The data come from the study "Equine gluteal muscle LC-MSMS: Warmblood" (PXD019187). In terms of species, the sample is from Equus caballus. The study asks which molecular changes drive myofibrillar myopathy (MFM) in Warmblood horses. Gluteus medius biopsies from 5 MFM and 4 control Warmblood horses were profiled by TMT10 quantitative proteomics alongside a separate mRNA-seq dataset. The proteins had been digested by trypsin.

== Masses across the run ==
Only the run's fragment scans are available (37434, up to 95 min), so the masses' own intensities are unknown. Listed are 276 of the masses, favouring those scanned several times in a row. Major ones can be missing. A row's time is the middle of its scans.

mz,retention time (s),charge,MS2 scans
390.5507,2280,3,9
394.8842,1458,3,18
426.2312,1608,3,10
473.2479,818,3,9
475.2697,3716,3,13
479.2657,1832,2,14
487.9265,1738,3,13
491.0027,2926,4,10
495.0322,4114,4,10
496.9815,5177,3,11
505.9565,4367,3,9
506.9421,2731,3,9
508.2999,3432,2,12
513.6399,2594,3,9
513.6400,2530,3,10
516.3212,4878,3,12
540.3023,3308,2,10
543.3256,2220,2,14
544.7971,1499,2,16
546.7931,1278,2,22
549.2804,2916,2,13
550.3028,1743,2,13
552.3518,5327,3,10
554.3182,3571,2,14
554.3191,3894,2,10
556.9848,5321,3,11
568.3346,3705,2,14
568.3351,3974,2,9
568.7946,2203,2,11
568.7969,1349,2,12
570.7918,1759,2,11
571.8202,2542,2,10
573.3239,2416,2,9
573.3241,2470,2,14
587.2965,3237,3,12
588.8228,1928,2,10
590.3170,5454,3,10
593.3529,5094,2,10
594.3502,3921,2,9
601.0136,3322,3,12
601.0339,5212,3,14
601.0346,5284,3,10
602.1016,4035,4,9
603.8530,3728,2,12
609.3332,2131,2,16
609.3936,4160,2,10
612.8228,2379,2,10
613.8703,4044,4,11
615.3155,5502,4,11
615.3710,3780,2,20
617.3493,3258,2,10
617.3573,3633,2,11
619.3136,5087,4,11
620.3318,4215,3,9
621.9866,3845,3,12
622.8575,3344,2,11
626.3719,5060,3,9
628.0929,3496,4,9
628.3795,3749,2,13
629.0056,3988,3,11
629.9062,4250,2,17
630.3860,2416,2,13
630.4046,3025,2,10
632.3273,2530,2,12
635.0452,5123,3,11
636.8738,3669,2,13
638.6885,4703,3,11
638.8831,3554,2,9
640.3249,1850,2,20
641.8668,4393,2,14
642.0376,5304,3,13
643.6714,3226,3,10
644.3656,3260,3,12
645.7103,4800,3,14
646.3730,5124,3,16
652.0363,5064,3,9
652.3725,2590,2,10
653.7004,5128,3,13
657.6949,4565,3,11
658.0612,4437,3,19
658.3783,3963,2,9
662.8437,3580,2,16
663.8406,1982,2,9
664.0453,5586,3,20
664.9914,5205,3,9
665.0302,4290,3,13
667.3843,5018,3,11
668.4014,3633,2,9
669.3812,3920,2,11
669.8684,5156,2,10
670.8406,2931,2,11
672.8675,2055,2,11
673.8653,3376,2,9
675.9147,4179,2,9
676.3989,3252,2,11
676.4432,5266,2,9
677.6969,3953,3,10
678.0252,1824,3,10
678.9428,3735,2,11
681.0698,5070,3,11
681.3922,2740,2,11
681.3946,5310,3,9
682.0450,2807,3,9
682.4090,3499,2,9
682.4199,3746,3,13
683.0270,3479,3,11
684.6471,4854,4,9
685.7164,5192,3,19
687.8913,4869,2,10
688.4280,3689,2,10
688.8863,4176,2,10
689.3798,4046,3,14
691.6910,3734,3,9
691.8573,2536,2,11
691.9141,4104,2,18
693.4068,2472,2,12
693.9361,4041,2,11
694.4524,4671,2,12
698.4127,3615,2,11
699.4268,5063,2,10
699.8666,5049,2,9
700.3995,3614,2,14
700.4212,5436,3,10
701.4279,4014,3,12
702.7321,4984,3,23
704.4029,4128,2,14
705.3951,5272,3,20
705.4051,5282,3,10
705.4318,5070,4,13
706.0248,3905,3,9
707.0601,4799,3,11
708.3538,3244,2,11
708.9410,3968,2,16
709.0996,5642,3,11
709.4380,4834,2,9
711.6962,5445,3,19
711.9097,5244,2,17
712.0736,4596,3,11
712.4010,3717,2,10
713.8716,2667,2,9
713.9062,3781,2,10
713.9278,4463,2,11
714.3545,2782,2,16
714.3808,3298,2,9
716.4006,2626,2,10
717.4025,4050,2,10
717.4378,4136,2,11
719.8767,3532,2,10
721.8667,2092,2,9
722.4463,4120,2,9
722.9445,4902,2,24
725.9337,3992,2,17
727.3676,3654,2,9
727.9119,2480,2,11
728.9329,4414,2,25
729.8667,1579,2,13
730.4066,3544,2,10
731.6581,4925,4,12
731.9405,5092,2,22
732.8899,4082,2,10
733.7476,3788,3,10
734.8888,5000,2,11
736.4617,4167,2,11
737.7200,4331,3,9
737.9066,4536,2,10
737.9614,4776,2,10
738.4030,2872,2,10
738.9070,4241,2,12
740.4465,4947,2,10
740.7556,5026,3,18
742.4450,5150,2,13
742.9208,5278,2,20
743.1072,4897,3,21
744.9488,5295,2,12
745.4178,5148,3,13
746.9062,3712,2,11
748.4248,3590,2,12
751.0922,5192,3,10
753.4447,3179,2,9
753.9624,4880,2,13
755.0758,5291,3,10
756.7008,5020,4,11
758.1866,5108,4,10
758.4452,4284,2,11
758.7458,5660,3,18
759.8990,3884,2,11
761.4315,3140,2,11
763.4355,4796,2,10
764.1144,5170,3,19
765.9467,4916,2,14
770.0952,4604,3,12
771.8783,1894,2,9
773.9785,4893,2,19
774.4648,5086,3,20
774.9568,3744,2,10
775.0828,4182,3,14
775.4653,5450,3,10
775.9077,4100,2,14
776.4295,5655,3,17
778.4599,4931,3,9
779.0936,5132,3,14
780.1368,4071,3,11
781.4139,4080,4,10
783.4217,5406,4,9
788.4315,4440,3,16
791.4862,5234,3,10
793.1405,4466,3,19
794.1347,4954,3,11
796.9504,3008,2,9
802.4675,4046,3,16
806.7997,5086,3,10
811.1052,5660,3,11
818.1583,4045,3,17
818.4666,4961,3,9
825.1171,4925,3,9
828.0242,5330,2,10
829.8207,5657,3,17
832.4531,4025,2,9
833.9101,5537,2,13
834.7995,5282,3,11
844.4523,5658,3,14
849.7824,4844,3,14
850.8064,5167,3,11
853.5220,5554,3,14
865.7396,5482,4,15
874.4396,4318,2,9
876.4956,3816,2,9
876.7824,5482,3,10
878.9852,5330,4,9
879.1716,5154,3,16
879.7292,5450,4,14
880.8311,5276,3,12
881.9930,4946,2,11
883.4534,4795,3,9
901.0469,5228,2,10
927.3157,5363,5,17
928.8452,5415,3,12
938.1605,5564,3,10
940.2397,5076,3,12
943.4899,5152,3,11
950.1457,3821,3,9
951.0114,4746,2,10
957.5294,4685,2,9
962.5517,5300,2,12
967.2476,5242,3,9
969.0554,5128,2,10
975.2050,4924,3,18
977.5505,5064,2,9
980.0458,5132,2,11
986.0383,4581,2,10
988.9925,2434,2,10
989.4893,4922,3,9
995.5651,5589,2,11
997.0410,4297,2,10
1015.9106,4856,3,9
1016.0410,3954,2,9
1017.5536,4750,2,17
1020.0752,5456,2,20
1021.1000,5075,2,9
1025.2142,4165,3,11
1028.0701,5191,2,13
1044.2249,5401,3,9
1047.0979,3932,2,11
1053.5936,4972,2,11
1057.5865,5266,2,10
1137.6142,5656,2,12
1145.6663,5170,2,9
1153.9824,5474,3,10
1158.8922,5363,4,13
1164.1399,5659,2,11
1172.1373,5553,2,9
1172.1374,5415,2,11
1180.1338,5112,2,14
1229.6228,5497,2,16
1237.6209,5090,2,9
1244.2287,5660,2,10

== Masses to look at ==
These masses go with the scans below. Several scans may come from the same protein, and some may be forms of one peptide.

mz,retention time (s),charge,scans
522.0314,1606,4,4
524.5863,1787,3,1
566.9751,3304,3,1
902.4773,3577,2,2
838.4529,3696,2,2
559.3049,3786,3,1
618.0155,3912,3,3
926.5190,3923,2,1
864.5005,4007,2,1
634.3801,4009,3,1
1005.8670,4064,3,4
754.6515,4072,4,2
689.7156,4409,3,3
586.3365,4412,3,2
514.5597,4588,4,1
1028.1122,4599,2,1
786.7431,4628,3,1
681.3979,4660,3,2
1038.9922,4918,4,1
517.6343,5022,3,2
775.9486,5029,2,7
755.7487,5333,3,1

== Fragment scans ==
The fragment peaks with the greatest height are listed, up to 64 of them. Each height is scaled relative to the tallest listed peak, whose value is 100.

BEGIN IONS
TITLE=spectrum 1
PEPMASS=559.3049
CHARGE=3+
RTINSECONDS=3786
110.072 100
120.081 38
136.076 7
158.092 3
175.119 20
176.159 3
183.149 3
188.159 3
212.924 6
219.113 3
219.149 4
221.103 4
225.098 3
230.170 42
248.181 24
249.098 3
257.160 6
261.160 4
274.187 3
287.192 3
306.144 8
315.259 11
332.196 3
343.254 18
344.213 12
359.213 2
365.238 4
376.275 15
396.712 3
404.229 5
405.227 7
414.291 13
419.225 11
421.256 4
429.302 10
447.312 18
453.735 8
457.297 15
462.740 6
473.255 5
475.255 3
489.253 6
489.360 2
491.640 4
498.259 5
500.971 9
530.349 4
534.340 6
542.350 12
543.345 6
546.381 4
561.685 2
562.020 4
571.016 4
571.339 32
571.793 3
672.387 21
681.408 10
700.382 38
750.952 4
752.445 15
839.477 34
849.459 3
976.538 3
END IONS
Possible identities: {"[+229.1629]-GGINEHSAFLFVR": "99%"}
Protein: Myomesin 2 (MYOM2, F7AS17)
Assigned peaks: 110.072 (Imm-H); 120.081 (Imm-F); 158.092 (y1-NH3); 175.119 (y1); 219.113 (int. AF); 225.098 (int. HS); 230.170 (intact tag); 257.160 (y2-NH3); 261.160 (int. FL); 274.187 (y2); 287.192 (b1); 306.144 (int. SAF); 332.196 (int. AFL); 344.213 (b2); 404.229 (y3-NH3); 419.225 (b6^2); 421.256 (y3); 429.302 (a3); 453.735 (b7-H2O^2); 457.297 (b3); 462.740 (b7^2); 489.253 (b8-H2O^2); 498.259 (b8^2); 534.340 (y4); 543.345 (a4); 571.339 (b4); 571.793 (b9^2); 672.387 (a5); 681.408 (y5); 700.382 (b5); 752.445 (y6); 839.477 (y7); 976.538 (y8)

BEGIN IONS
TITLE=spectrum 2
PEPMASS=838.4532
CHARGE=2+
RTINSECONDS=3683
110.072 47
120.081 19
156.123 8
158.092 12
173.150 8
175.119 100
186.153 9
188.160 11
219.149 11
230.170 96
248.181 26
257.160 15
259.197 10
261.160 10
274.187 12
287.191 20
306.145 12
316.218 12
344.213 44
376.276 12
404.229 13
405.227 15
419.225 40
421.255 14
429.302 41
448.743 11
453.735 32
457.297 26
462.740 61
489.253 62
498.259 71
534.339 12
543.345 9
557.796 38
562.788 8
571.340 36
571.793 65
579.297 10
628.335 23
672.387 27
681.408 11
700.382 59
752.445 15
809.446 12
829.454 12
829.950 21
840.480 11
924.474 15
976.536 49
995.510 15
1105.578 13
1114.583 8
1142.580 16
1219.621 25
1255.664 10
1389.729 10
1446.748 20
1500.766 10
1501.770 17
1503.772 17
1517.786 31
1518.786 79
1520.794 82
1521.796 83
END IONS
Same neutral mass as scan 1, in a different charge state, but 2 min earlier. Recurring here: scan 1's b9^2, y1, y2, y3, y4, y5, y6 and y8.
Possible identities: {"[+229.1629]-GGINEHSAFLFVR": "99%"}
Protein: Myomesin 2 (MYOM2, F7AS17)
Assigned peaks: 110.072 (Imm-H); 120.081 (Imm-F); 158.092 (y1-NH3); 175.119 (y1); 230.170 (intact tag); 257.160 (y2-NH3); 259.197 (a1); 261.160 (int. FL); 274.187 (y2); 287.191 (b1); 306.145 (int. SAF); 316.218 (a2); 344.213 (b2); 404.229 (y3-NH3); 419.225 (b6^2); 421.255 (y3); 429.302 (a3); 453.735 (b7-H2O^2); 457.297 (b3); 462.740 (b7^2); 489.253 (b8-H2O^2); 498.259 (b8^2); 534.339 (y4); 543.345 (a4); 562.788 (b9-H2O^2); 571.340 (b4); 571.793 (b9^2); 628.335 (b10^2); 672.387 (a5); 681.408 (y5); 700.382 (b5); 752.445 (y6); 829.454 (p-H2O^2); 829.950 (p-NH3^2); 924.474 (b7); 976.536 (y8); 995.510 (b8); 1105.578 (y9); 1114.583 (a9); 1142.580 (b9); 1219.621 (y10); 1255.664 (b10); 1389.729 (y12)

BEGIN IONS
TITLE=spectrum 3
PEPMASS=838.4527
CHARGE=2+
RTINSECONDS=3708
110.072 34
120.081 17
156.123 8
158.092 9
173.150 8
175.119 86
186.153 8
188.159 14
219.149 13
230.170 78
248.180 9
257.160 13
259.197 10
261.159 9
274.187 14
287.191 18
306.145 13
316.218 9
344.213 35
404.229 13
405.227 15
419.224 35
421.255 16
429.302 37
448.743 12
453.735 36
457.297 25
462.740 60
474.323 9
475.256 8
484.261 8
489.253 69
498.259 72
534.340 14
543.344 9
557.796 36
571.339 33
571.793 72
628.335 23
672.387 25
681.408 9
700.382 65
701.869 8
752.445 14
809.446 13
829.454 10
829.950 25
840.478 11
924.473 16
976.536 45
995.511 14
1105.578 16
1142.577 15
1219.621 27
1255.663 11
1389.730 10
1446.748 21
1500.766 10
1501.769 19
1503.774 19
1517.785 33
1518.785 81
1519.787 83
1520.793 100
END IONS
Same precursor as scan 2 and at about the same time. Recurring here: that scan's y3, y4, y5, y6, y8, y9, y10 and y12.
Possible identities: {"[+229.1629]-GGINEHSAFLFVR": "99%"}
Protein: Myomesin 2 (MYOM2, F7AS17)
Assigned peaks: 110.072 (Imm-H); 120.081 (Imm-F); 158.092 (y1-NH3); 175.119 (y1); 230.170 (intact tag); 257.160 (y2-NH3); 259.197 (a1); 261.159 (int. FL); 274.187 (y2); 287.191 (b1); 306.145 (int. SAF); 316.218 (a2); 344.213 (b2); 404.229 (y3-NH3); 419.224 (b6^2); 421.255 (y3); 429.302 (a3); 453.735 (b7-H2O^2); 457.297 (b3); 462.740 (b7^2); 489.253 (b8-H2O^2); 498.259 (b8^2); 534.340 (y4); 543.344 (a4); 571.339 (b4); 571.793 (b9^2); 628.335 (b10^2); 672.387 (a5); 681.408 (y5); 700.382 (b5); 701.869 (b11^2); 752.445 (y6); 829.454 (p-H2O^2); 829.950 (p-NH3^2); 924.473 (b7); 976.536 (y8); 995.511 (b8); 1105.578 (y9); 1142.577 (b9); 1219.621 (y10); 1255.663 (b10); 1389.730 (y12)

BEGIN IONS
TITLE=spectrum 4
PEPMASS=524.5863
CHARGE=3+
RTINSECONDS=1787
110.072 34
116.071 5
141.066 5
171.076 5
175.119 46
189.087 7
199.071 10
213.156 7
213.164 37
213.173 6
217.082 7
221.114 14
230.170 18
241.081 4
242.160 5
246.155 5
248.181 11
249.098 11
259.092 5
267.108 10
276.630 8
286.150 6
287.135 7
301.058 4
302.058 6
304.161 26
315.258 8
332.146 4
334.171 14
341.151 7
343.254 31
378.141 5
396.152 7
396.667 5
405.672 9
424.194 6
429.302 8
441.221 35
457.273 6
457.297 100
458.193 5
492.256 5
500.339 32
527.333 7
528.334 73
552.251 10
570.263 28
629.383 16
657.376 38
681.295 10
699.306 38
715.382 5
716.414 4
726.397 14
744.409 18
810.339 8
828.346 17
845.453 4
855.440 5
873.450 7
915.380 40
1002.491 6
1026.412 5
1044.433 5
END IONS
Possible identities: {"[+229.1629]-LNAESEEEHER": "99%"}
Protein: Myomesin 2 (MYOM2, F7AS17)
Assigned peaks: 110.072 (Imm-H); 175.119 (y1); 189.087 (int. ES-CO); 199.071 (int. ES-H2O); 217.082 (int. ES); 221.114 (y3^2); 230.170 (intact tag); 241.081 (int. EE-H2O); 249.098 (int. EH-H2O); 259.092 (int. EE); 267.108 (int. EH); 276.630 (y4-H2O^2); 286.150 (y2-H2O); 287.135 (y2-NH3); 304.161 (y2); 315.258 (a1); 341.151 (y5-H2O^2); 343.254 (b1); 378.141 (int. EEH-H2O); 396.152 (int. EEH); 405.672 (y6-H2O^2); 424.194 (y3-NH3); 429.302 (a2); 441.221 (y3); 457.297 (b2); 458.193 (y7^2); 500.339 (a3); 528.334 (b3); 552.251 (y4-H2O); 570.263 (y4); 629.383 (a4); 657.376 (b4); 681.295 (y5-H2O); 699.306 (y5); 716.414 (a5); 726.397 (b5-H2O); 744.409 (b5); 810.339 (y6-H2O); 828.346 (y6); 845.453 (a6); 855.440 (b6-H2O); 873.450 (b6); 915.380 (y7); 1002.491 (b7); 1026.412 (y8-H2O)

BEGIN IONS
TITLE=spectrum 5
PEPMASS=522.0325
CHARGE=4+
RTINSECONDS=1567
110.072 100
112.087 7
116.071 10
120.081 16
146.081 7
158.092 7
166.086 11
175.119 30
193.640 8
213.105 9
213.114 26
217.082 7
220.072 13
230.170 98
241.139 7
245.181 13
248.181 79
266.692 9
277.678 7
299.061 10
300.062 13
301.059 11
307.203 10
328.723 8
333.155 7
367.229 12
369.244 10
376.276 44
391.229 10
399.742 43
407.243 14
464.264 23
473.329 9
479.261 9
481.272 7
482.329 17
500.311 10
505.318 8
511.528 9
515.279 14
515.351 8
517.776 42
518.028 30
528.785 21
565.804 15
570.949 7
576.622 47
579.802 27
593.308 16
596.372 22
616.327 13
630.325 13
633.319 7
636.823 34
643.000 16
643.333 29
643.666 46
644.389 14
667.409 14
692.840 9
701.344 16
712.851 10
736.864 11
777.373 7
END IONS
Possible identities: {"[+229.1629]-RLNAESEEEHERK[+229.1629]": "99%"}
Protein: Myomesin 2 (MYOM2, F7AS17)
Assigned peaks: 110.072 (Imm-H); 112.087 (Imm-R-NH3); 193.640 (b1^2); 217.082 (int. ES); 230.170 (intact tag); 266.692 (y2^2); 307.203 (b3^2); 376.276 (y1); 391.229 (y4-NH3^2); 399.742 (y4^2); 407.243 (b5^2); 464.264 (y5^2); 482.329 (b2-NH3); 515.279 (b7^2); 515.351 (y2-NH3); 517.776 (p-NH3^4); 518.028 (p-NH3^4+i); 528.785 (y6^2); 579.802 (b8^2); 593.308 (y7^2); 596.372 (b3-NH3); 636.823 (y8^2); 644.389 (y3-NH3); 667.409 (b4-NH3); 701.344 (y9^2); 712.851 (b10^2); 736.864 (y10^2); 777.373 (b11^2)

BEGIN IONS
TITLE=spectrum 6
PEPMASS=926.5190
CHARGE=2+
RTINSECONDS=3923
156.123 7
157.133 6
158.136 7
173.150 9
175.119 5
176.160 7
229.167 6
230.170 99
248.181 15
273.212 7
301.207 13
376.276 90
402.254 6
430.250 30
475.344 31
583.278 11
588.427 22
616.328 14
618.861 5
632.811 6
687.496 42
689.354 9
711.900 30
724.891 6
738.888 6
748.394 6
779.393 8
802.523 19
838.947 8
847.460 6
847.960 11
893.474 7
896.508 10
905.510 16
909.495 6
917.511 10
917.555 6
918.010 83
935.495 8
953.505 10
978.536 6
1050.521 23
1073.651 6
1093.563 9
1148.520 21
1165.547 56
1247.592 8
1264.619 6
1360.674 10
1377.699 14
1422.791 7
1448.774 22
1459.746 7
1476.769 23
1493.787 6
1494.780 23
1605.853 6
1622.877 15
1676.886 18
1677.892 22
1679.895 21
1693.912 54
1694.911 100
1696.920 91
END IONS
Possible identities: {"[+229.1629]-AEWYRDDVLVK[+229.1629]": "99%"}
Protein: Myomesin 2 (MYOM2, F7AS17)
Assigned peaks: 230.170 (intact tag); 273.212 (a1); 301.207 (b1); 376.276 (y1); 402.254 (a2); 430.250 (b2); 475.344 (y2); 583.278 (b7^2); 588.427 (y3); 616.328 (b3); 618.861 (y8^2); 632.811 (b8^2); 687.496 (y4); 689.354 (b9^2); 711.900 (y9^2); 738.888 (b10^2); 779.393 (b4); 802.523 (y5); 917.511 (p-H2O^2); 917.555 (y6); 918.010 (p-NH3^2); 935.495 (b5); 1050.521 (b6); 1073.651 (y7); 1148.520 (b7-NH3); 1165.547 (b7); 1247.592 (b8-NH3); 1264.619 (b8); 1360.674 (b9-NH3); 1377.699 (b9); 1422.791 (y9); 1448.774 (a10); 1459.746 (b10-NH3); 1476.769 (b10)

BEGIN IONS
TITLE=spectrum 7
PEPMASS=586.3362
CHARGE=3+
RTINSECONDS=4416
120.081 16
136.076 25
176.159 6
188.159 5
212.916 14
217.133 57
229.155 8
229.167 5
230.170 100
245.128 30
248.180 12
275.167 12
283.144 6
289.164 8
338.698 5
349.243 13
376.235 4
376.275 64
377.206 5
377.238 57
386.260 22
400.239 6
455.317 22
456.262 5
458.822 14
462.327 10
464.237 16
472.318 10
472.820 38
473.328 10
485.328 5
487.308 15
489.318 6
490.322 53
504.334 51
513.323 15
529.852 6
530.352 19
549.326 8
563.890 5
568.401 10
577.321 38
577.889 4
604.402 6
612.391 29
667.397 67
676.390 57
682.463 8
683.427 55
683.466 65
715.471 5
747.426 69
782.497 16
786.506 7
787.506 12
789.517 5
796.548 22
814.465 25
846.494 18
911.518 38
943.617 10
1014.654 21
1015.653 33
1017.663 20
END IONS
Possible identities: {"[+229.1629]-M[+15.9949]SLVAVPFYQK[+229.1629]": "99%"}
Protein: Myomesin 2 (MYOM2, F7AS17)
Assigned peaks: 120.081 (Imm-F); 136.076 (Imm-Y); 230.170 (intact tag); 376.275 (y1); 377.206 (b1); 400.239 (b2-CH4SO); 456.262 (y5^2); 464.237 (b2); 487.308 (y2-NH3); 504.334 (y2); 513.323 (b3-CH4SO); 549.326 (a3); 577.321 (b3); 612.391 (b4-CH4SO); 667.397 (y3); 676.390 (b4); 683.427 (b5-CH4SO); 747.426 (b5); 782.497 (b6-CH4SO); 814.465 (y4); 846.494 (b6); 911.518 (y5)

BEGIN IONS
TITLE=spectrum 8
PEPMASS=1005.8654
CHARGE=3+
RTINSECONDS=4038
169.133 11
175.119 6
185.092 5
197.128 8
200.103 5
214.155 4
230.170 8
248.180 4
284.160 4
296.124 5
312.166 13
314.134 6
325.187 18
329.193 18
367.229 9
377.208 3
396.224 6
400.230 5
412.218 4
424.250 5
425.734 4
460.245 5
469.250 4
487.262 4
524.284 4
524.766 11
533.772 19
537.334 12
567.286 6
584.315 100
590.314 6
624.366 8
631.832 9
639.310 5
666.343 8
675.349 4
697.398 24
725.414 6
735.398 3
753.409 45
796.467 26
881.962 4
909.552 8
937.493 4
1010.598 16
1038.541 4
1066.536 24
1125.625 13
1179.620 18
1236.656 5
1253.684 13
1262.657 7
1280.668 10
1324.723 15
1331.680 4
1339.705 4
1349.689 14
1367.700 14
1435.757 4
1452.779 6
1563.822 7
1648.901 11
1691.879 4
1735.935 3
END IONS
Possible identities: {"[+229.1629]-HGLSEPSEITSPVQAQDTIVIPSAPGR": "99%"}
Protein: Myomesin 2 (MYOM2, F7AS17)
Assigned peaks: 169.133 (int. PV-CO); 175.119 (y1); 185.092 (int. PS); 197.128 (int. PV); 200.103 (int. QA); 230.170 (intact tag); 284.160 (int. SPV); 296.124 (int. SEP-H2O); 312.166 (y3-NH3); 314.134 (int. SEP); 325.187 (int. PVQ); 329.193 (y3); 367.229 (b1); 377.208 (b5^2); 396.224 (int. PVQA); 400.230 (y4); 412.218 (int. SPVQ); 424.250 (b2); 425.734 (b6^2); 460.245 (b7-H2O^2); 469.250 (b7^2); 487.262 (y5); 524.284 (int. PVQAQ); 524.766 (b8-H2O^2); 533.772 (b8^2); 537.334 (b3); 567.286 (y6-NH3); 584.315 (y6); 590.314 (b9^2); 624.366 (b4); 631.832 (b10-H2O^2); 639.310 (int. PVQAQD); 675.349 (b11-H2O^2); 697.398 (y7); 725.414 (a5); 735.398 (b5-H2O); 753.409 (b5); 796.467 (y8); 881.962 (b15^2); 909.552 (y9); 937.493 (b7); 1010.598 (y10); 1038.541 (a8); 1066.536 (b8); 1125.625 (y11); 1179.620 (b9); 1236.656 (y12-NH3); 1253.684 (y12); 1262.657 (b10-H2O); 1280.668 (b10); 1324.723 (y13); 1339.705 (a11); 1349.689 (b11-H2O); 1367.700 (b11); 1435.757 (y14-NH3); 1452.779 (y14); 1563.822 (b13); 1648.901 (y16); 1691.879 (b14); 1735.935 (y17)

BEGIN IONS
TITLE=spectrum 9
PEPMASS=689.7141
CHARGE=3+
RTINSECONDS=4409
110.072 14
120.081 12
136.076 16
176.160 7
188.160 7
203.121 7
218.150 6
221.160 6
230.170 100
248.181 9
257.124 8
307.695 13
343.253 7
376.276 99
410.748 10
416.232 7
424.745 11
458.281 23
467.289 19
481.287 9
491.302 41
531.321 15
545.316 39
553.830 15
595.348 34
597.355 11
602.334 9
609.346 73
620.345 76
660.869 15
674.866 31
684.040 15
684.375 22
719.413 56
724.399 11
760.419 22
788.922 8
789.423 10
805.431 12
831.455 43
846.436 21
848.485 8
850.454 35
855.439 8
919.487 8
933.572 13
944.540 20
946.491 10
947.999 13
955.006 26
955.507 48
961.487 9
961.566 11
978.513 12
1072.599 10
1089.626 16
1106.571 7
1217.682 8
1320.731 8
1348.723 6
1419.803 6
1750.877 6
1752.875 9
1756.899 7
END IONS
Possible identities: {"[+229.1629]-LDRYAIQQMVEDK[+229.1629]": "99%"}
Protein: Myomesin 2 (MYOM2, F7AS17)
Assigned peaks: 136.076 (Imm-Y); 230.170 (intact tag); 257.124 (int. QQ); 307.695 (b3^2); 343.253 (b1); 376.276 (y1); 416.232 (b5-NH3^2); 424.745 (b5^2); 458.281 (b2); 481.287 (b6^2); 491.302 (y2); 545.316 (b7^2); 597.355 (b3-NH3); 602.334 (y3-H2O); 609.346 (b8^2); 620.345 (y3); 674.866 (b9^2); 684.040 (p-NH3^3); 684.375 (p-NH3^3+i); 719.413 (y4); 724.399 (b10^2); 760.419 (b4-NH3); 788.922 (b11^2); 789.423 (b11^2+i); 805.431 (y11^2); 831.455 (b5-NH3); 846.436 (b12^2); 848.485 (b5); 850.454 (y5); 933.572 (a6); 944.540 (b6-NH3); 961.487 (y6-NH3); 961.566 (b6); 978.513 (y6); 1072.599 (b7-NH3); 1089.626 (b7); 1106.571 (y7); 1217.682 (b8); 1320.731 (a9); 1348.723 (b9)

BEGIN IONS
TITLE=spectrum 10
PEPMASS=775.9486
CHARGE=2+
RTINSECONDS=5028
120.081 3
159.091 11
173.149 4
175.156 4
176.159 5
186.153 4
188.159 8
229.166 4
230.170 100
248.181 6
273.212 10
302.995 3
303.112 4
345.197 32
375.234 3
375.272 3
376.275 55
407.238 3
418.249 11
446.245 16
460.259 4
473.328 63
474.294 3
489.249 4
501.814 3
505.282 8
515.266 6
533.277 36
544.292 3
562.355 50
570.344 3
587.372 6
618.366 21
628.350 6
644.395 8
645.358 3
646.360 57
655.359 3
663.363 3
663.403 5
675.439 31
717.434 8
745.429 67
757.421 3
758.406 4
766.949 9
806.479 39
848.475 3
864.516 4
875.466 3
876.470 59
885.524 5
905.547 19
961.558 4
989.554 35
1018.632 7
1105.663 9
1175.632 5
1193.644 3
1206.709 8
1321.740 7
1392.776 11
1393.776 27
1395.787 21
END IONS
Possible identities: {"[+229.1629]-DTSLVMLWK[+229.1629]": "99%"}
Protein: Myomesin 2 (MYOM2, F7AS17)
Assigned peaks: 159.091 (Imm-W); 230.170 (intact tag); 345.197 (b1); 376.275 (y1); 418.249 (a2); 446.245 (b2); 505.282 (a3); 515.266 (b3-H2O); 533.277 (b3); 562.355 (y2); 618.366 (a4); 628.350 (b4-H2O); 646.360 (b4); 675.439 (y3); 717.434 (a5); 745.429 (b5); 766.949 (p-H2O^2); 806.479 (y4); 848.475 (a6); 876.470 (b6); 905.547 (y5); 961.558 (a7); 989.554 (b7); 1018.632 (y6); 1105.663 (y7); 1175.632 (b8); 1206.709 (y8)

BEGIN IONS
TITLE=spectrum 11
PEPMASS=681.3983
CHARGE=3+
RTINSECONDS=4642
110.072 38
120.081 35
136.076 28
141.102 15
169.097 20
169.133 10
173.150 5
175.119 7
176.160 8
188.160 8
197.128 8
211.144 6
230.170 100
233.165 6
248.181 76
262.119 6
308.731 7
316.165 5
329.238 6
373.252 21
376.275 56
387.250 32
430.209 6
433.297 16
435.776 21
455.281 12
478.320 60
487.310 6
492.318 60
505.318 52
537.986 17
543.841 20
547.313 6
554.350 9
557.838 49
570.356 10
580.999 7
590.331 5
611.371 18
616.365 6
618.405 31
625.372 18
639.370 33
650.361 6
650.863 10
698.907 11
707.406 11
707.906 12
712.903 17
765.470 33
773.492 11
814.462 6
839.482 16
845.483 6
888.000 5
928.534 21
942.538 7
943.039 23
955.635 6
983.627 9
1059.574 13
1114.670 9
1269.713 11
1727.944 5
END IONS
Possible identities: {"[+229.1629]-GK[+229.1629]EPLMYFIEK[+229.1629]": "99%"}
Protein: Myomesin 2 (MYOM2, F7AS17)
Assigned peaks: 120.081 (Imm-F); 136.076 (Imm-Y); 211.144 (int. PL); 230.170 (intact tag); 376.275 (y1); 387.250 (b3^2); 435.776 (b4^2); 487.310 (y2-H2O); 492.318 (b5^2); 505.318 (y2); 557.838 (b6^2); 618.405 (y3); 639.370 (b7^2); 712.903 (b8^2); 765.470 (y4); 773.492 (b3); 928.534 (y5); 955.635 (a5); 983.627 (b5); 1059.574 (y6); 1114.670 (b6); 1269.713 (y8)

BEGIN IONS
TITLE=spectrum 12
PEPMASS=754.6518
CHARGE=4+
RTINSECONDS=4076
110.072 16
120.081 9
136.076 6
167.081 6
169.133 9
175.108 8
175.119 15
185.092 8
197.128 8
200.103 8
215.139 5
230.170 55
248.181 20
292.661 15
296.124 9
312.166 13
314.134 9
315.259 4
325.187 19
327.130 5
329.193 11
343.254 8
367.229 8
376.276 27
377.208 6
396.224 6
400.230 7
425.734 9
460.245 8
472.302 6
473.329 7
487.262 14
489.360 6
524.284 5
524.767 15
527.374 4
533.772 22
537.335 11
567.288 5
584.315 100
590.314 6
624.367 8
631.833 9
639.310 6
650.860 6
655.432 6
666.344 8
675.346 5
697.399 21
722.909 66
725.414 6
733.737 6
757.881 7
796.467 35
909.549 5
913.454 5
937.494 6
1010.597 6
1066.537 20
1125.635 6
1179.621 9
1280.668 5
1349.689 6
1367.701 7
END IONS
The same neutral mass as scan 8, in a different charge state. The peaks in common include scan 8's y4, y5, y6, y7, y8, y9, y10 and y11.
Possible identities: {"[+229.1629]-HGLSEPSEITSPVQAQDTIVIPSAPGR": "99%"}
Protein: Myomesin 2 (MYOM2, F7AS17)
Assigned peaks: 110.072 (Imm-H); 167.081 (int. PS-H2O); 169.133 (int. PV-CO); 175.119 (y1); 185.092 (int. PS); 197.128 (int. PV); 200.103 (int. QA); 215.139 (int. IT); 230.170 (intact tag); 292.661 (y6^2); 296.124 (int. SEP-H2O); 312.166 (y3-NH3); 314.134 (int. SEP); 325.187 (int. PVQ); 329.193 (y3); 367.229 (b1); 377.208 (b5^2); 396.224 (int. PVQA); 400.230 (y4); 425.734 (b6^2); 460.245 (b7-H2O^2); 487.262 (y5); 524.284 (int. PVQAQ); 524.767 (b8-H2O^2); 533.772 (b8^2); 537.335 (b3); 567.288 (y6-NH3); 584.315 (y6); 590.314 (b9^2); 624.367 (b4); 631.833 (b10-H2O^2); 639.310 (int. PVQAQD); 675.346 (b11-H2O^2); 697.399 (y7); 796.467 (y8); 909.549 (y9); 937.494 (b7); 1010.597 (y10); 1066.537 (b8); 1125.635 (y11); 1179.621 (b9); 1280.668 (b10); 1349.689 (b11-H2O); 1367.701 (b11)

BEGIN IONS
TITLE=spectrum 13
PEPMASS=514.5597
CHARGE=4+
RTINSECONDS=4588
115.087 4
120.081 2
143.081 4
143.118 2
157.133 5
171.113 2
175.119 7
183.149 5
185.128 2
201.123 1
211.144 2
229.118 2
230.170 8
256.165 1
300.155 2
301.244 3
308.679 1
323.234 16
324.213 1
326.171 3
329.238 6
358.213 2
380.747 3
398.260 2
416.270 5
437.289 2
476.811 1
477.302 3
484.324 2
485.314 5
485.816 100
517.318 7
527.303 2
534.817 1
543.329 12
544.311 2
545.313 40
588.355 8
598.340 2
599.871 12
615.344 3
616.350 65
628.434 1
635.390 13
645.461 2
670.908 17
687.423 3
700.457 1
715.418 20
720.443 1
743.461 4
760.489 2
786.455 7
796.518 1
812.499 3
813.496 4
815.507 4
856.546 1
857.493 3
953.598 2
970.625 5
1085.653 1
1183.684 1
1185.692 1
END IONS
Possible identities: {"[+229.1629]-VSEAVAALDPIDLK[+229.1629]R": "99%"}
Protein: Myomesin 2 (MYOM2, F7AS17)
Assigned peaks: 115.087 (int. AA-CO); 143.081 (int. AA); 143.118 (int. AV-CO); 157.133 (int. AL-CO); 171.113 (int. AV); 175.119 (y1); 183.149 (int. PI-CO); 185.128 (int. AL); 201.123 (int. LD-CO); 211.144 (int. PI); 229.118 (int. LD); 230.170 (intact tag); 256.165 (int. AAL); 300.155 (int. EAV); 301.244 (a1); 323.234 (y3^2); 324.213 (y6^3); 326.171 (int. LDP); 329.238 (b1); 380.747 (y4^2); 398.260 (b2-H2O); 416.270 (b2); 437.289 (y5^2); 476.811 (y6-H2O^2); 477.302 (y6-NH3^2); 485.816 (y6^2); 517.318 (a3); 527.303 (b3-H2O); 534.817 (y7-NH3^2); 543.329 (y7^2); 545.313 (b3); 588.355 (a4); 598.340 (b4-H2O); 599.871 (y8^2); 616.350 (b4); 628.434 (y3-NH3); 635.390 (y9^2); 645.461 (y3); 670.908 (y10^2); 687.423 (a5); 715.418 (b5); 720.443 (y11^2); 743.461 (y4-NH3); 760.489 (y4); 786.455 (b6); 796.518 (int. PIDLK[+229.1629]); 856.546 (y5-NH3); 857.493 (b7); 953.598 (y6-NH3); 970.625 (y6); 1085.653 (y7)

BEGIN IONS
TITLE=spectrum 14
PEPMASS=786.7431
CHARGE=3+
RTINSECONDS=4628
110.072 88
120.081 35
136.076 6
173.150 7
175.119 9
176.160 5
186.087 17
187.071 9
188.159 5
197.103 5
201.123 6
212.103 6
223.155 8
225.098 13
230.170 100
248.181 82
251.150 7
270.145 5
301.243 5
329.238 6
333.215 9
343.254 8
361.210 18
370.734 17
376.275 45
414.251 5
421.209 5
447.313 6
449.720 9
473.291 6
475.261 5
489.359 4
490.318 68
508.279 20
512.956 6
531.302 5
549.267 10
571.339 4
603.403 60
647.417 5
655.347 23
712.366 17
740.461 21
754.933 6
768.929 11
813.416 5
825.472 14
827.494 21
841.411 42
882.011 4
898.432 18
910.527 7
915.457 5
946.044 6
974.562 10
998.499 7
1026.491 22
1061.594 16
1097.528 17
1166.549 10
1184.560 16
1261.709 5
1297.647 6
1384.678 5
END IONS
Possible identities: {"[+229.1629]-MFFGEGQASLSFSHLNK[+229.1629]": "99%"}
Protein: Myomesin 2 (MYOM2, F7AS17)
Assigned peaks: 110.072 (Imm-H); 120.081 (Imm-F); 186.087 (int. GQ); 187.071 (int. GE); 197.103 (int. SH-CO); 201.123 (int. SL); 223.155 (int. HL-CO); 225.098 (int. SH); 230.170 (intact tag); 251.150 (int. HL); 333.215 (a1); 361.210 (b1); 370.734 (y4^2); 376.275 (y1); 414.251 (y5^2); 473.291 (y2-NH3); 490.318 (y2); 508.279 (b2); 531.302 (y7^2); 603.403 (y3); 655.347 (b3); 712.366 (b4); 740.461 (y4); 813.416 (a5); 827.494 (y5); 841.411 (b5); 898.432 (b6); 974.562 (y6); 998.499 (a7); 1026.491 (b7); 1061.594 (y7); 1097.528 (b8); 1166.549 (b9-H2O); 1184.560 (b9); 1261.709 (y9); 1297.647 (b10); 1384.678 (b11)

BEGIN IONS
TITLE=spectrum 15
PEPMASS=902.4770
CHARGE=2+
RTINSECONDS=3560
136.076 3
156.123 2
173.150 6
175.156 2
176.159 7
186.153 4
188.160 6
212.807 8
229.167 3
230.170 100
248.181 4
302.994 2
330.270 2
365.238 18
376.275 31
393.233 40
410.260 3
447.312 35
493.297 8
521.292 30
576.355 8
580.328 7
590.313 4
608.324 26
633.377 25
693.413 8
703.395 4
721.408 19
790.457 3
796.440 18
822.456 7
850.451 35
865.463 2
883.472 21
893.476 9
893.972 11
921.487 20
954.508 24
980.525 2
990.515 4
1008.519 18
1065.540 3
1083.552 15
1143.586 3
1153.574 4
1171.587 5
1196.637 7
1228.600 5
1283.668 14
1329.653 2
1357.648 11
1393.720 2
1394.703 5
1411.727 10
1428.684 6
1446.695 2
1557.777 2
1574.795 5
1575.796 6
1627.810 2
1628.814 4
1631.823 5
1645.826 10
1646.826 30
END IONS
Possible identities: {"[+229.1629]-YQSLEASYGEAK[+229.1629]": "99%"}
Protein: Myomesin 2 (MYOM2, F7AS17)
Assigned peaks: 136.076 (Imm-Y); 230.170 (intact tag); 365.238 (a1); 376.275 (y1); 393.233 (b1); 447.312 (y2); 493.297 (a2); 521.292 (b2); 576.355 (y3); 580.328 (a3); 590.313 (b3-H2O); 608.324 (b3); 633.377 (y4); 693.413 (a4); 703.395 (b4-H2O); 721.408 (b4); 796.440 (y5); 822.456 (a5); 850.451 (b5); 865.463 (y6-H2O); 883.472 (y6); 893.476 (p-H2O^2); 893.972 (p-NH3^2); 921.487 (b6); 954.508 (y7); 980.525 (a7); 990.515 (b7-H2O); 1008.519 (b7); 1065.540 (y8-H2O); 1083.552 (y8); 1143.586 (a8); 1153.574 (b8-H2O); 1171.587 (b8); 1196.637 (y9); 1228.600 (b9); 1283.668 (y10); 1329.653 (a10); 1357.648 (b10); 1393.720 (y11-H2O); 1394.703 (y11-NH3); 1411.727 (y11); 1428.684 (b11)

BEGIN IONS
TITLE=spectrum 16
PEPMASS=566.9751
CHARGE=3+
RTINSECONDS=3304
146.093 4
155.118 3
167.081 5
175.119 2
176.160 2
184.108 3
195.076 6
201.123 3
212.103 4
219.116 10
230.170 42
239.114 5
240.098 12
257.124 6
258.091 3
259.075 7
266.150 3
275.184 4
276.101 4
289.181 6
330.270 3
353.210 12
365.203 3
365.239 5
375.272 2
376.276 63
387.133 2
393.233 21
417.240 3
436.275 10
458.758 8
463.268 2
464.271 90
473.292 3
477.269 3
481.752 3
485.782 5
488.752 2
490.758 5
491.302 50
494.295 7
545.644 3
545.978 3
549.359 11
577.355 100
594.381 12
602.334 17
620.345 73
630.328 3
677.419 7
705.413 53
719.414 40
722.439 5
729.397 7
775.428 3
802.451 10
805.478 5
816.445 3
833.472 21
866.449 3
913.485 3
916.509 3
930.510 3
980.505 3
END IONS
Relative to scan 9, the neutral mass is about 368.22 Da lighter. Recurring here: scan 9's y1, y2, y3 and y4. Shifted by that mass: that scan's b9 to 980.505 (b6 here).
Possible identities: {"[+229.1629]-YAIQQM[+15.9949]VEDK[+229.1629]": "99%"}
Protein: Myomesin 2 (MYOM2, F7AS17)
Assigned peaks: 230.170 (intact tag); 257.124 (int. QQ); 276.101 (int. QM[+15.9949]); 365.239 (a1); 376.276 (y1); 393.233 (b1); 436.275 (a2); 464.271 (b2); 473.292 (y2-H2O); 488.752 (y6-H2O^2); 491.302 (y2); 545.644 (p-CH4SO^3); 545.978 (p-CH4SO^3+i); 549.359 (a3); 577.355 (b3); 602.334 (y3-H2O); 620.345 (y3); 677.419 (a4); 705.413 (b4); 719.414 (y4); 802.451 (y5-CH4SO); 805.478 (a5); 816.445 (b5-NH3); 833.472 (b5); 866.449 (y5); 916.509 (b6-CH4SO); 930.510 (y6-CH4SO); 980.505 (b6)

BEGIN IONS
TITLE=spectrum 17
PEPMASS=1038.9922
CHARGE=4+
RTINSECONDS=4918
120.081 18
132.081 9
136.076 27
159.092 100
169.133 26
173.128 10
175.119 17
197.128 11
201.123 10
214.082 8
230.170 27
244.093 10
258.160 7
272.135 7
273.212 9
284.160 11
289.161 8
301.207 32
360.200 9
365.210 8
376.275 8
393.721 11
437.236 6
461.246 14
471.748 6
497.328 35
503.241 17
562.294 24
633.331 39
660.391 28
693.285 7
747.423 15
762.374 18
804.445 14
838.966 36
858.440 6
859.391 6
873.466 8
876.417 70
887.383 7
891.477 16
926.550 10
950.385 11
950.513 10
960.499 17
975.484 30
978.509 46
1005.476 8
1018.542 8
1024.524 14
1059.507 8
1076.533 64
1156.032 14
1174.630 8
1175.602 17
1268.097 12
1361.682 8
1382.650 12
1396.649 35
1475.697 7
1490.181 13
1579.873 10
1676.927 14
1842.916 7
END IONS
Possible identities: {"[+229.1629]-APVYSGSSPVSGYFVDYREEDAGEWVTVNEATTANR": "99%"}
Protein: Myomesin 2 (MYOM2, F7AS17)
Assigned peaks: 120.081 (Imm-F); 136.076 (Imm-Y); 159.092 (Imm-W); 169.133 (int. PV-CO); 173.128 (int. VT-CO); 175.119 (y1); 197.128 (int. PV); 201.123 (int. VT); 230.170 (intact tag); 244.093 (int. NE); 272.135 (y2-NH3); 273.212 (a1); 284.160 (int. SPV); 289.161 (y2); 301.207 (b1); 360.200 (y3); 461.246 (y4); 497.328 (b3); 562.294 (y5); 633.331 (y6); 660.391 (b4); 747.423 (b5); 762.374 (y7); 804.445 (b6); 859.391 (y8-NH3); 873.466 (b7-H2O); 876.417 (y8); 891.477 (b7); 950.513 (a8); 960.499 (b8-H2O); 975.484 (y9); 978.509 (b8); 1059.507 (y10-NH3); 1076.533 (y10); 1156.032 (y20^2); 1174.630 (b10); 1175.602 (y11); 1268.097 (b21^2); 1361.682 (y12); 1396.649 (b24^2); 1490.181 (y26^2); 1842.916 (b16)

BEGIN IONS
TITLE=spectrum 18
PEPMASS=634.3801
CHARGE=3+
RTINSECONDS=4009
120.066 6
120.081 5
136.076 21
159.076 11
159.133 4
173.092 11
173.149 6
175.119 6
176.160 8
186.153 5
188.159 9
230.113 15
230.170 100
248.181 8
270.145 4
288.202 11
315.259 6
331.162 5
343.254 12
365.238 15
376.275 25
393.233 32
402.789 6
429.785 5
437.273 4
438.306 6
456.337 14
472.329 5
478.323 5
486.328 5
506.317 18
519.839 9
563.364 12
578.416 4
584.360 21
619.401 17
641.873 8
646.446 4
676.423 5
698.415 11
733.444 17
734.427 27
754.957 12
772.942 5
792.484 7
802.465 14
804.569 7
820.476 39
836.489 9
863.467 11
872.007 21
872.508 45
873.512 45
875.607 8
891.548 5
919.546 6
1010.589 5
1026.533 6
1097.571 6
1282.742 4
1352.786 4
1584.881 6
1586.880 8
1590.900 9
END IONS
Possible identities: {"[+229.1629]-YLLDEYAAK[+229.1629]K[+229.1629]": "99%"}
Protein: Myomesin 2 (MYOM2, F7AS17)
Assigned peaks: 136.076 (Imm-Y); 230.170 (intact tag); 365.238 (a1); 376.275 (y1); 393.233 (b1); 402.789 (y3^2); 438.306 (y4^2); 478.323 (a2); 506.317 (b2); 519.839 (y5^2); 584.360 (y6^2); 619.401 (b3); 641.873 (y7^2); 698.415 (y8^2); 734.427 (b4); 754.957 (y9^2); 804.569 (y3); 863.467 (b5); 875.607 (y4); 1026.533 (b6); 1097.571 (b7); 1282.742 (y7)

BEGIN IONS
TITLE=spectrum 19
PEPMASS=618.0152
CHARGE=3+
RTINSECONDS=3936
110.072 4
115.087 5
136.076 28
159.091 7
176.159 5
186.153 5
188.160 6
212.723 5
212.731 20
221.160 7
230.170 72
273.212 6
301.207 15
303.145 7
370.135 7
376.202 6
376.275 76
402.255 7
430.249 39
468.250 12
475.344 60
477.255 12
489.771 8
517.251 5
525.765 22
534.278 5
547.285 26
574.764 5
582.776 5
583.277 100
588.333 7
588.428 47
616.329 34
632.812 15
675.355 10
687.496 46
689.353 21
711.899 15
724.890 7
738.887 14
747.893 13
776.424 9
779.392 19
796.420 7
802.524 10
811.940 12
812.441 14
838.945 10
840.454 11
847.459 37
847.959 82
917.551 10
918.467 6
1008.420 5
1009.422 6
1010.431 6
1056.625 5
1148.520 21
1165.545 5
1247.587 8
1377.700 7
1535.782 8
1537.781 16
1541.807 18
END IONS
Same neutral mass as scan 6, at another charge and at about the same time. The peaks in common include scan 6's b10^2, y1, y2, y3, y4, y5, y6 and y9^2.
Possible identities: {"[+229.1629]-AEWYRDDVLVK[+229.1629]": "99%"}
Protein: Myomesin 2 (MYOM2, F7AS17)
Assigned peaks: 136.076 (Imm-Y); 159.091 (Imm-W); 230.170 (intact tag); 273.212 (a1); 301.207 (b1); 376.275 (y1); 402.255 (a2); 430.249 (b2); 468.250 (b5^2); 475.344 (y2); 517.251 (b6-NH3^2); 525.765 (b6^2); 574.764 (b7-NH3^2); 583.277 (b7^2); 588.333 (a3); 588.428 (y3); 616.329 (b3); 632.812 (b8^2); 687.496 (y4); 689.353 (b9^2); 711.899 (y9^2); 738.887 (b10^2); 776.424 (y10^2); 779.392 (b4); 802.524 (y5); 917.551 (y6); 918.467 (b5-NH3); 1056.625 (y7-NH3); 1148.520 (b7-NH3); 1165.545 (b7); 1247.587 (b8-NH3); 1377.700 (b9)

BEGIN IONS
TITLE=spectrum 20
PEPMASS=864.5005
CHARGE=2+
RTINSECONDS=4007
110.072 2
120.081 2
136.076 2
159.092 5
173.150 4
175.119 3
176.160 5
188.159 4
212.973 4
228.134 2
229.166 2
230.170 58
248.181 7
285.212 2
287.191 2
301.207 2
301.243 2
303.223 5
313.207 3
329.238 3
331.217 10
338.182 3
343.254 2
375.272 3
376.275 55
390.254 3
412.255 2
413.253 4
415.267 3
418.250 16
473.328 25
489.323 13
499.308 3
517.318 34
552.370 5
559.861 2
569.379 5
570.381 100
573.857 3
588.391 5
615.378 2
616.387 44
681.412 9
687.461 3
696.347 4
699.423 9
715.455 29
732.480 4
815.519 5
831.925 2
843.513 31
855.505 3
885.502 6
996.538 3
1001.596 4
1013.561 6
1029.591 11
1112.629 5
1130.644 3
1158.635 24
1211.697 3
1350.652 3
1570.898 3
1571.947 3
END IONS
Possible identities: {"[+229.1629]-TSVVVQWEPPK[+229.1629]": "99%"}
Protein: Myomesin 2 (MYOM2, F7AS17)
Assigned peaks: 159.092 (Imm-W); 228.134 (int. VQ); 230.170 (intact tag); 303.223 (a1); 331.217 (b1); 376.275 (y1); 390.254 (a2); 418.250 (b2); 473.328 (y2); 489.323 (a3); 499.308 (b3-H2O); 517.318 (b3); 552.370 (y3-H2O); 570.381 (y3); 588.391 (a4); 616.387 (b4); 681.412 (y4-H2O); 687.461 (a5); 699.423 (y4); 715.455 (b5); 815.519 (a6); 843.513 (b6); 855.505 (p-H2O^2); 885.502 (y5); 996.538 (y6-NH3); 1001.596 (a7); 1013.561 (y6); 1029.591 (b7); 1112.629 (y7); 1130.644 (a8); 1158.635 (b8); 1211.697 (y8)

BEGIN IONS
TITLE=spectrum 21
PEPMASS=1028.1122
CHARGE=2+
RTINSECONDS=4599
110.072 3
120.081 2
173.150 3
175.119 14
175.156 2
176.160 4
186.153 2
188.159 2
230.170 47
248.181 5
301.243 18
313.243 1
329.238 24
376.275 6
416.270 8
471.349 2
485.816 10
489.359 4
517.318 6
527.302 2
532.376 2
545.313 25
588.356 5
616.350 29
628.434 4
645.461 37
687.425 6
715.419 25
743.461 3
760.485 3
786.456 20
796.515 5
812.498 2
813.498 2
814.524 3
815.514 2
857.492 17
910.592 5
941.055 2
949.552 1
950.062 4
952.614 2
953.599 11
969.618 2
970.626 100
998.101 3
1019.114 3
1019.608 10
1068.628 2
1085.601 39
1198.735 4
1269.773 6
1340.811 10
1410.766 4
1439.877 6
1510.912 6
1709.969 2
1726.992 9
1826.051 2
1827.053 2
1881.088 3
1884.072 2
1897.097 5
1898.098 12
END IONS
Same neutral mass as scan 13, in a different charge state and at about the same time. Shared peaks include scan 13's b4, b5, b6, b7, y1, y3, y4 and y6.
Possible identities: {"[+229.1629]-VSEAVAALDPIDLK[+229.1629]R": "99%"}
Protein: Myomesin 2 (MYOM2, F7AS17)
Assigned peaks: 175.119 (y1); 230.170 (intact tag); 301.243 (a1); 329.238 (b1); 416.270 (b2); 471.349 (int. LK[+229.1629]); 517.318 (a3); 527.302 (b3-H2O); 532.376 (y2); 545.313 (b3); 588.356 (a4); 616.350 (b4); 628.434 (y3-NH3); 645.461 (y3); 687.425 (a5); 715.419 (b5); 743.461 (y4-NH3); 760.485 (y4); 786.456 (b6); 796.515 (int. PIDLK[+229.1629]); 857.492 (b7); 941.055 (b14^2); 952.614 (y6-H2O); 953.599 (y6-NH3); 970.626 (y6); 1019.114 (p-H2O^2); 1019.608 (p-NH3^2); 1068.628 (y7-NH3); 1085.601 (b9); 1198.735 (y8); 1269.773 (y9); 1340.811 (y10); 1410.766 (b12); 1439.877 (y11); 1510.912 (y12); 1709.969 (y14-NH3); 1726.992 (y14)

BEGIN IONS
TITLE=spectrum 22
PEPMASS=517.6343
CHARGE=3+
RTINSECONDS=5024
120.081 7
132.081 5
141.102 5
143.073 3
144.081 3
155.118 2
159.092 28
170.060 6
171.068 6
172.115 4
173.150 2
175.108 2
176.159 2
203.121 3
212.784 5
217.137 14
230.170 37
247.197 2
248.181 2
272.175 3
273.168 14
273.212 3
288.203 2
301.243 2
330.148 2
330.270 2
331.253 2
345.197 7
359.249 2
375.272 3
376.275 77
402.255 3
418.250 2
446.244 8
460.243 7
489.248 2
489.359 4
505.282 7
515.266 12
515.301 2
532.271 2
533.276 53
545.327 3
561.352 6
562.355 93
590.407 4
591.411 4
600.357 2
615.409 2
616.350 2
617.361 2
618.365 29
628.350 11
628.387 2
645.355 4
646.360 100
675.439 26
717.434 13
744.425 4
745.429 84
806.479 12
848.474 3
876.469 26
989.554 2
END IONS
Same neutral mass as scan 10, at another charge and at about the same time. Shared peaks include scan 10's b4, b5, b6, b7, y1, y2, y3 and y4.
Possible identities: {"[+229.1629]-DTSLVMLWK[+229.1629]": "99%"}
Protein: Myomesin 2 (MYOM2, F7AS17)
Assigned peaks: 159.092 (Imm-W); 230.170 (intact tag); 273.168 (y2-NH3^2); 345.197 (b1); 359.249 (y1-NH3); 376.275 (y1); 418.250 (a2); 446.244 (b2); 505.282 (a3); 515.266 (b3-H2O); 533.276 (b3); 545.327 (y2-NH3); 562.355 (y2); 618.365 (a4); 628.350 (b4-H2O); 646.360 (b4); 675.439 (y3); 717.434 (a5); 745.429 (b5); 806.479 (y4); 848.474 (a6); 876.469 (b6); 989.554 (b7)

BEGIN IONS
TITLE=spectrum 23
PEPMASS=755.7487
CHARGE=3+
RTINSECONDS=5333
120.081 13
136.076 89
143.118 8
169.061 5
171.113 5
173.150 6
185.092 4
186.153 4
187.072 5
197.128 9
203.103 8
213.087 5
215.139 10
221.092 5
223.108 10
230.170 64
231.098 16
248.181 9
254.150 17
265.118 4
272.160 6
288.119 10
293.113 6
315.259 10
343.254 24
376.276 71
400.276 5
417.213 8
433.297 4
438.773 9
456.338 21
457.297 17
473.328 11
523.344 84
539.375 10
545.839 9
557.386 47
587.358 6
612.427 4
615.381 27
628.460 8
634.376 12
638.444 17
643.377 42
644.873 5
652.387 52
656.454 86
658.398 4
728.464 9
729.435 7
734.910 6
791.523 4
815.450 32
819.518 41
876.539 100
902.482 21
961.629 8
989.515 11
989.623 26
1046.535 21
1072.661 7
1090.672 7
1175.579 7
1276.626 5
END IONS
Possible identities: {"[+229.1629]-ILTVYGLTEGSSYEFK[+229.1629]": "99%"}
Protein: Myomesin 2 (MYOM2, F7AS17)
Assigned peaks: 120.081 (Imm-F); 136.076 (Imm-Y); 143.118 (int. GL-CO); 169.061 (int. EG-H2O); 171.113 (int. GL); 187.072 (int. EG); 197.128 (int. LT-H2O); 203.103 (int. TE-CO); 213.087 (int. TE-H2O); 215.139 (int. LT); 221.092 (int. YG); 230.170 (intact tag); 231.098 (int. TE); 254.150 (int. GLT-H2O); 265.118 (int. YE-CO); 272.160 (int. GLT); 288.119 (int. TEG); 293.113 (int. YE); 315.259 (a1); 343.254 (b1); 376.276 (y1); 456.338 (b2); 523.344 (y2); 539.375 (b3-H2O); 557.386 (b3); 628.460 (a4); 634.376 (y3-H2O); 638.444 (b4-H2O); 652.387 (y3); 656.454 (b4); 791.523 (a5); 815.450 (y4); 819.518 (b5); 876.539 (b6); 902.482 (y5); 961.629 (a7); 989.515 (y6); 989.623 (b7); 1046.535 (y7); 1072.661 (b8-H2O); 1090.672 (b8); 1175.579 (y8); 1276.626 (y9)

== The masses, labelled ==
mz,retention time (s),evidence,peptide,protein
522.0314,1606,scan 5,[+229.1629]-RLNAESEEEHERK[+229.1629],MYOM2
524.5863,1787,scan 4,[+229.1629]-LNAESEEEHER,MYOM2
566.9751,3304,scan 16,[+229.1629]-YAIQQM[+15.9949]VEDK[+229.1629],MYOM2
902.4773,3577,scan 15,[+229.1629]-YQSLEASYGEAK[+229.1629],MYOM2
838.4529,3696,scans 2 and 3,[+229.1629]-GGINEHSAFLFVR,MYOM2
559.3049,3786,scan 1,[+229.1629]-GGINEHSAFLFVR,MYOM2
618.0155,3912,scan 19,[+229.1629]-AEWYRDDVLVK[+229.1629],MYOM2
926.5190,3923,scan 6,[+229.1629]-AEWYRDDVLVK[+229.1629],MYOM2
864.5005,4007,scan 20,[+229.1629]-TSVVVQWEPPK[+229.1629],MYOM2
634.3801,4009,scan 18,[+229.1629]-YLLDEYAAK[+229.1629]K[+229.1629],MYOM2
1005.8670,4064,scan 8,[+229.1629]-HGLSEPSEITSPVQAQDTIVIPSAPGR,MYOM2
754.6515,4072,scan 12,[+229.1629]-HGLSEPSEITSPVQAQDTIVIPSAPGR,MYOM2
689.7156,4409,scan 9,[+229.1629]-LDRYAIQQMVEDK[+229.1629],MYOM2
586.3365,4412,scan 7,[+229.1629]-M[+15.9949]SLVAVPFYQK[+229.1629],MYOM2
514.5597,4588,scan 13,[+229.1629]-VSEAVAALDPIDLK[+229.1629]R,MYOM2
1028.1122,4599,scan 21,[+229.1629]-VSEAVAALDPIDLK[+229.1629]R,MYOM2
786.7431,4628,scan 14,[+229.1629]-MFFGEGQASLSFSHLNK[+229.1629],MYOM2
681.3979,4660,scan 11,[+229.1629]-GK[+229.1629]EPLMYFIEK[+229.1629],MYOM2
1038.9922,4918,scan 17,[+229.1629]-APVYSGSSPVSGYFVDYREEDAGEWVTVNEATTANR,MYOM2
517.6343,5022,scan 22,[+229.1629]-DTSLVMLWK[+229.1629],MYOM2
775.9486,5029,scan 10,[+229.1629]-DTSLVMLWK[+229.1629],MYOM2
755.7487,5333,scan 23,[+229.1629]-ILTVYGLTEGSSYEFK[+229.1629],MYOM2

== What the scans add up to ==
- Scans 1, 2, 3, 4, 5, 6, 7, 8, 9, 10, 11, 12, 13, 14, 15, 16, 17, 18, 19, 20, 21, 22 and 23: 17 peptides of Myomesin 2 (MYOM2, F7AS17). These scans cover residues 1-11, 27-36, 74-86, 89-100, 126-138, 314-324, 331-347, 361-373, 471-485, 538-548, 591-617, 626-636, 769-784 and 826-870 of its 1488 residues.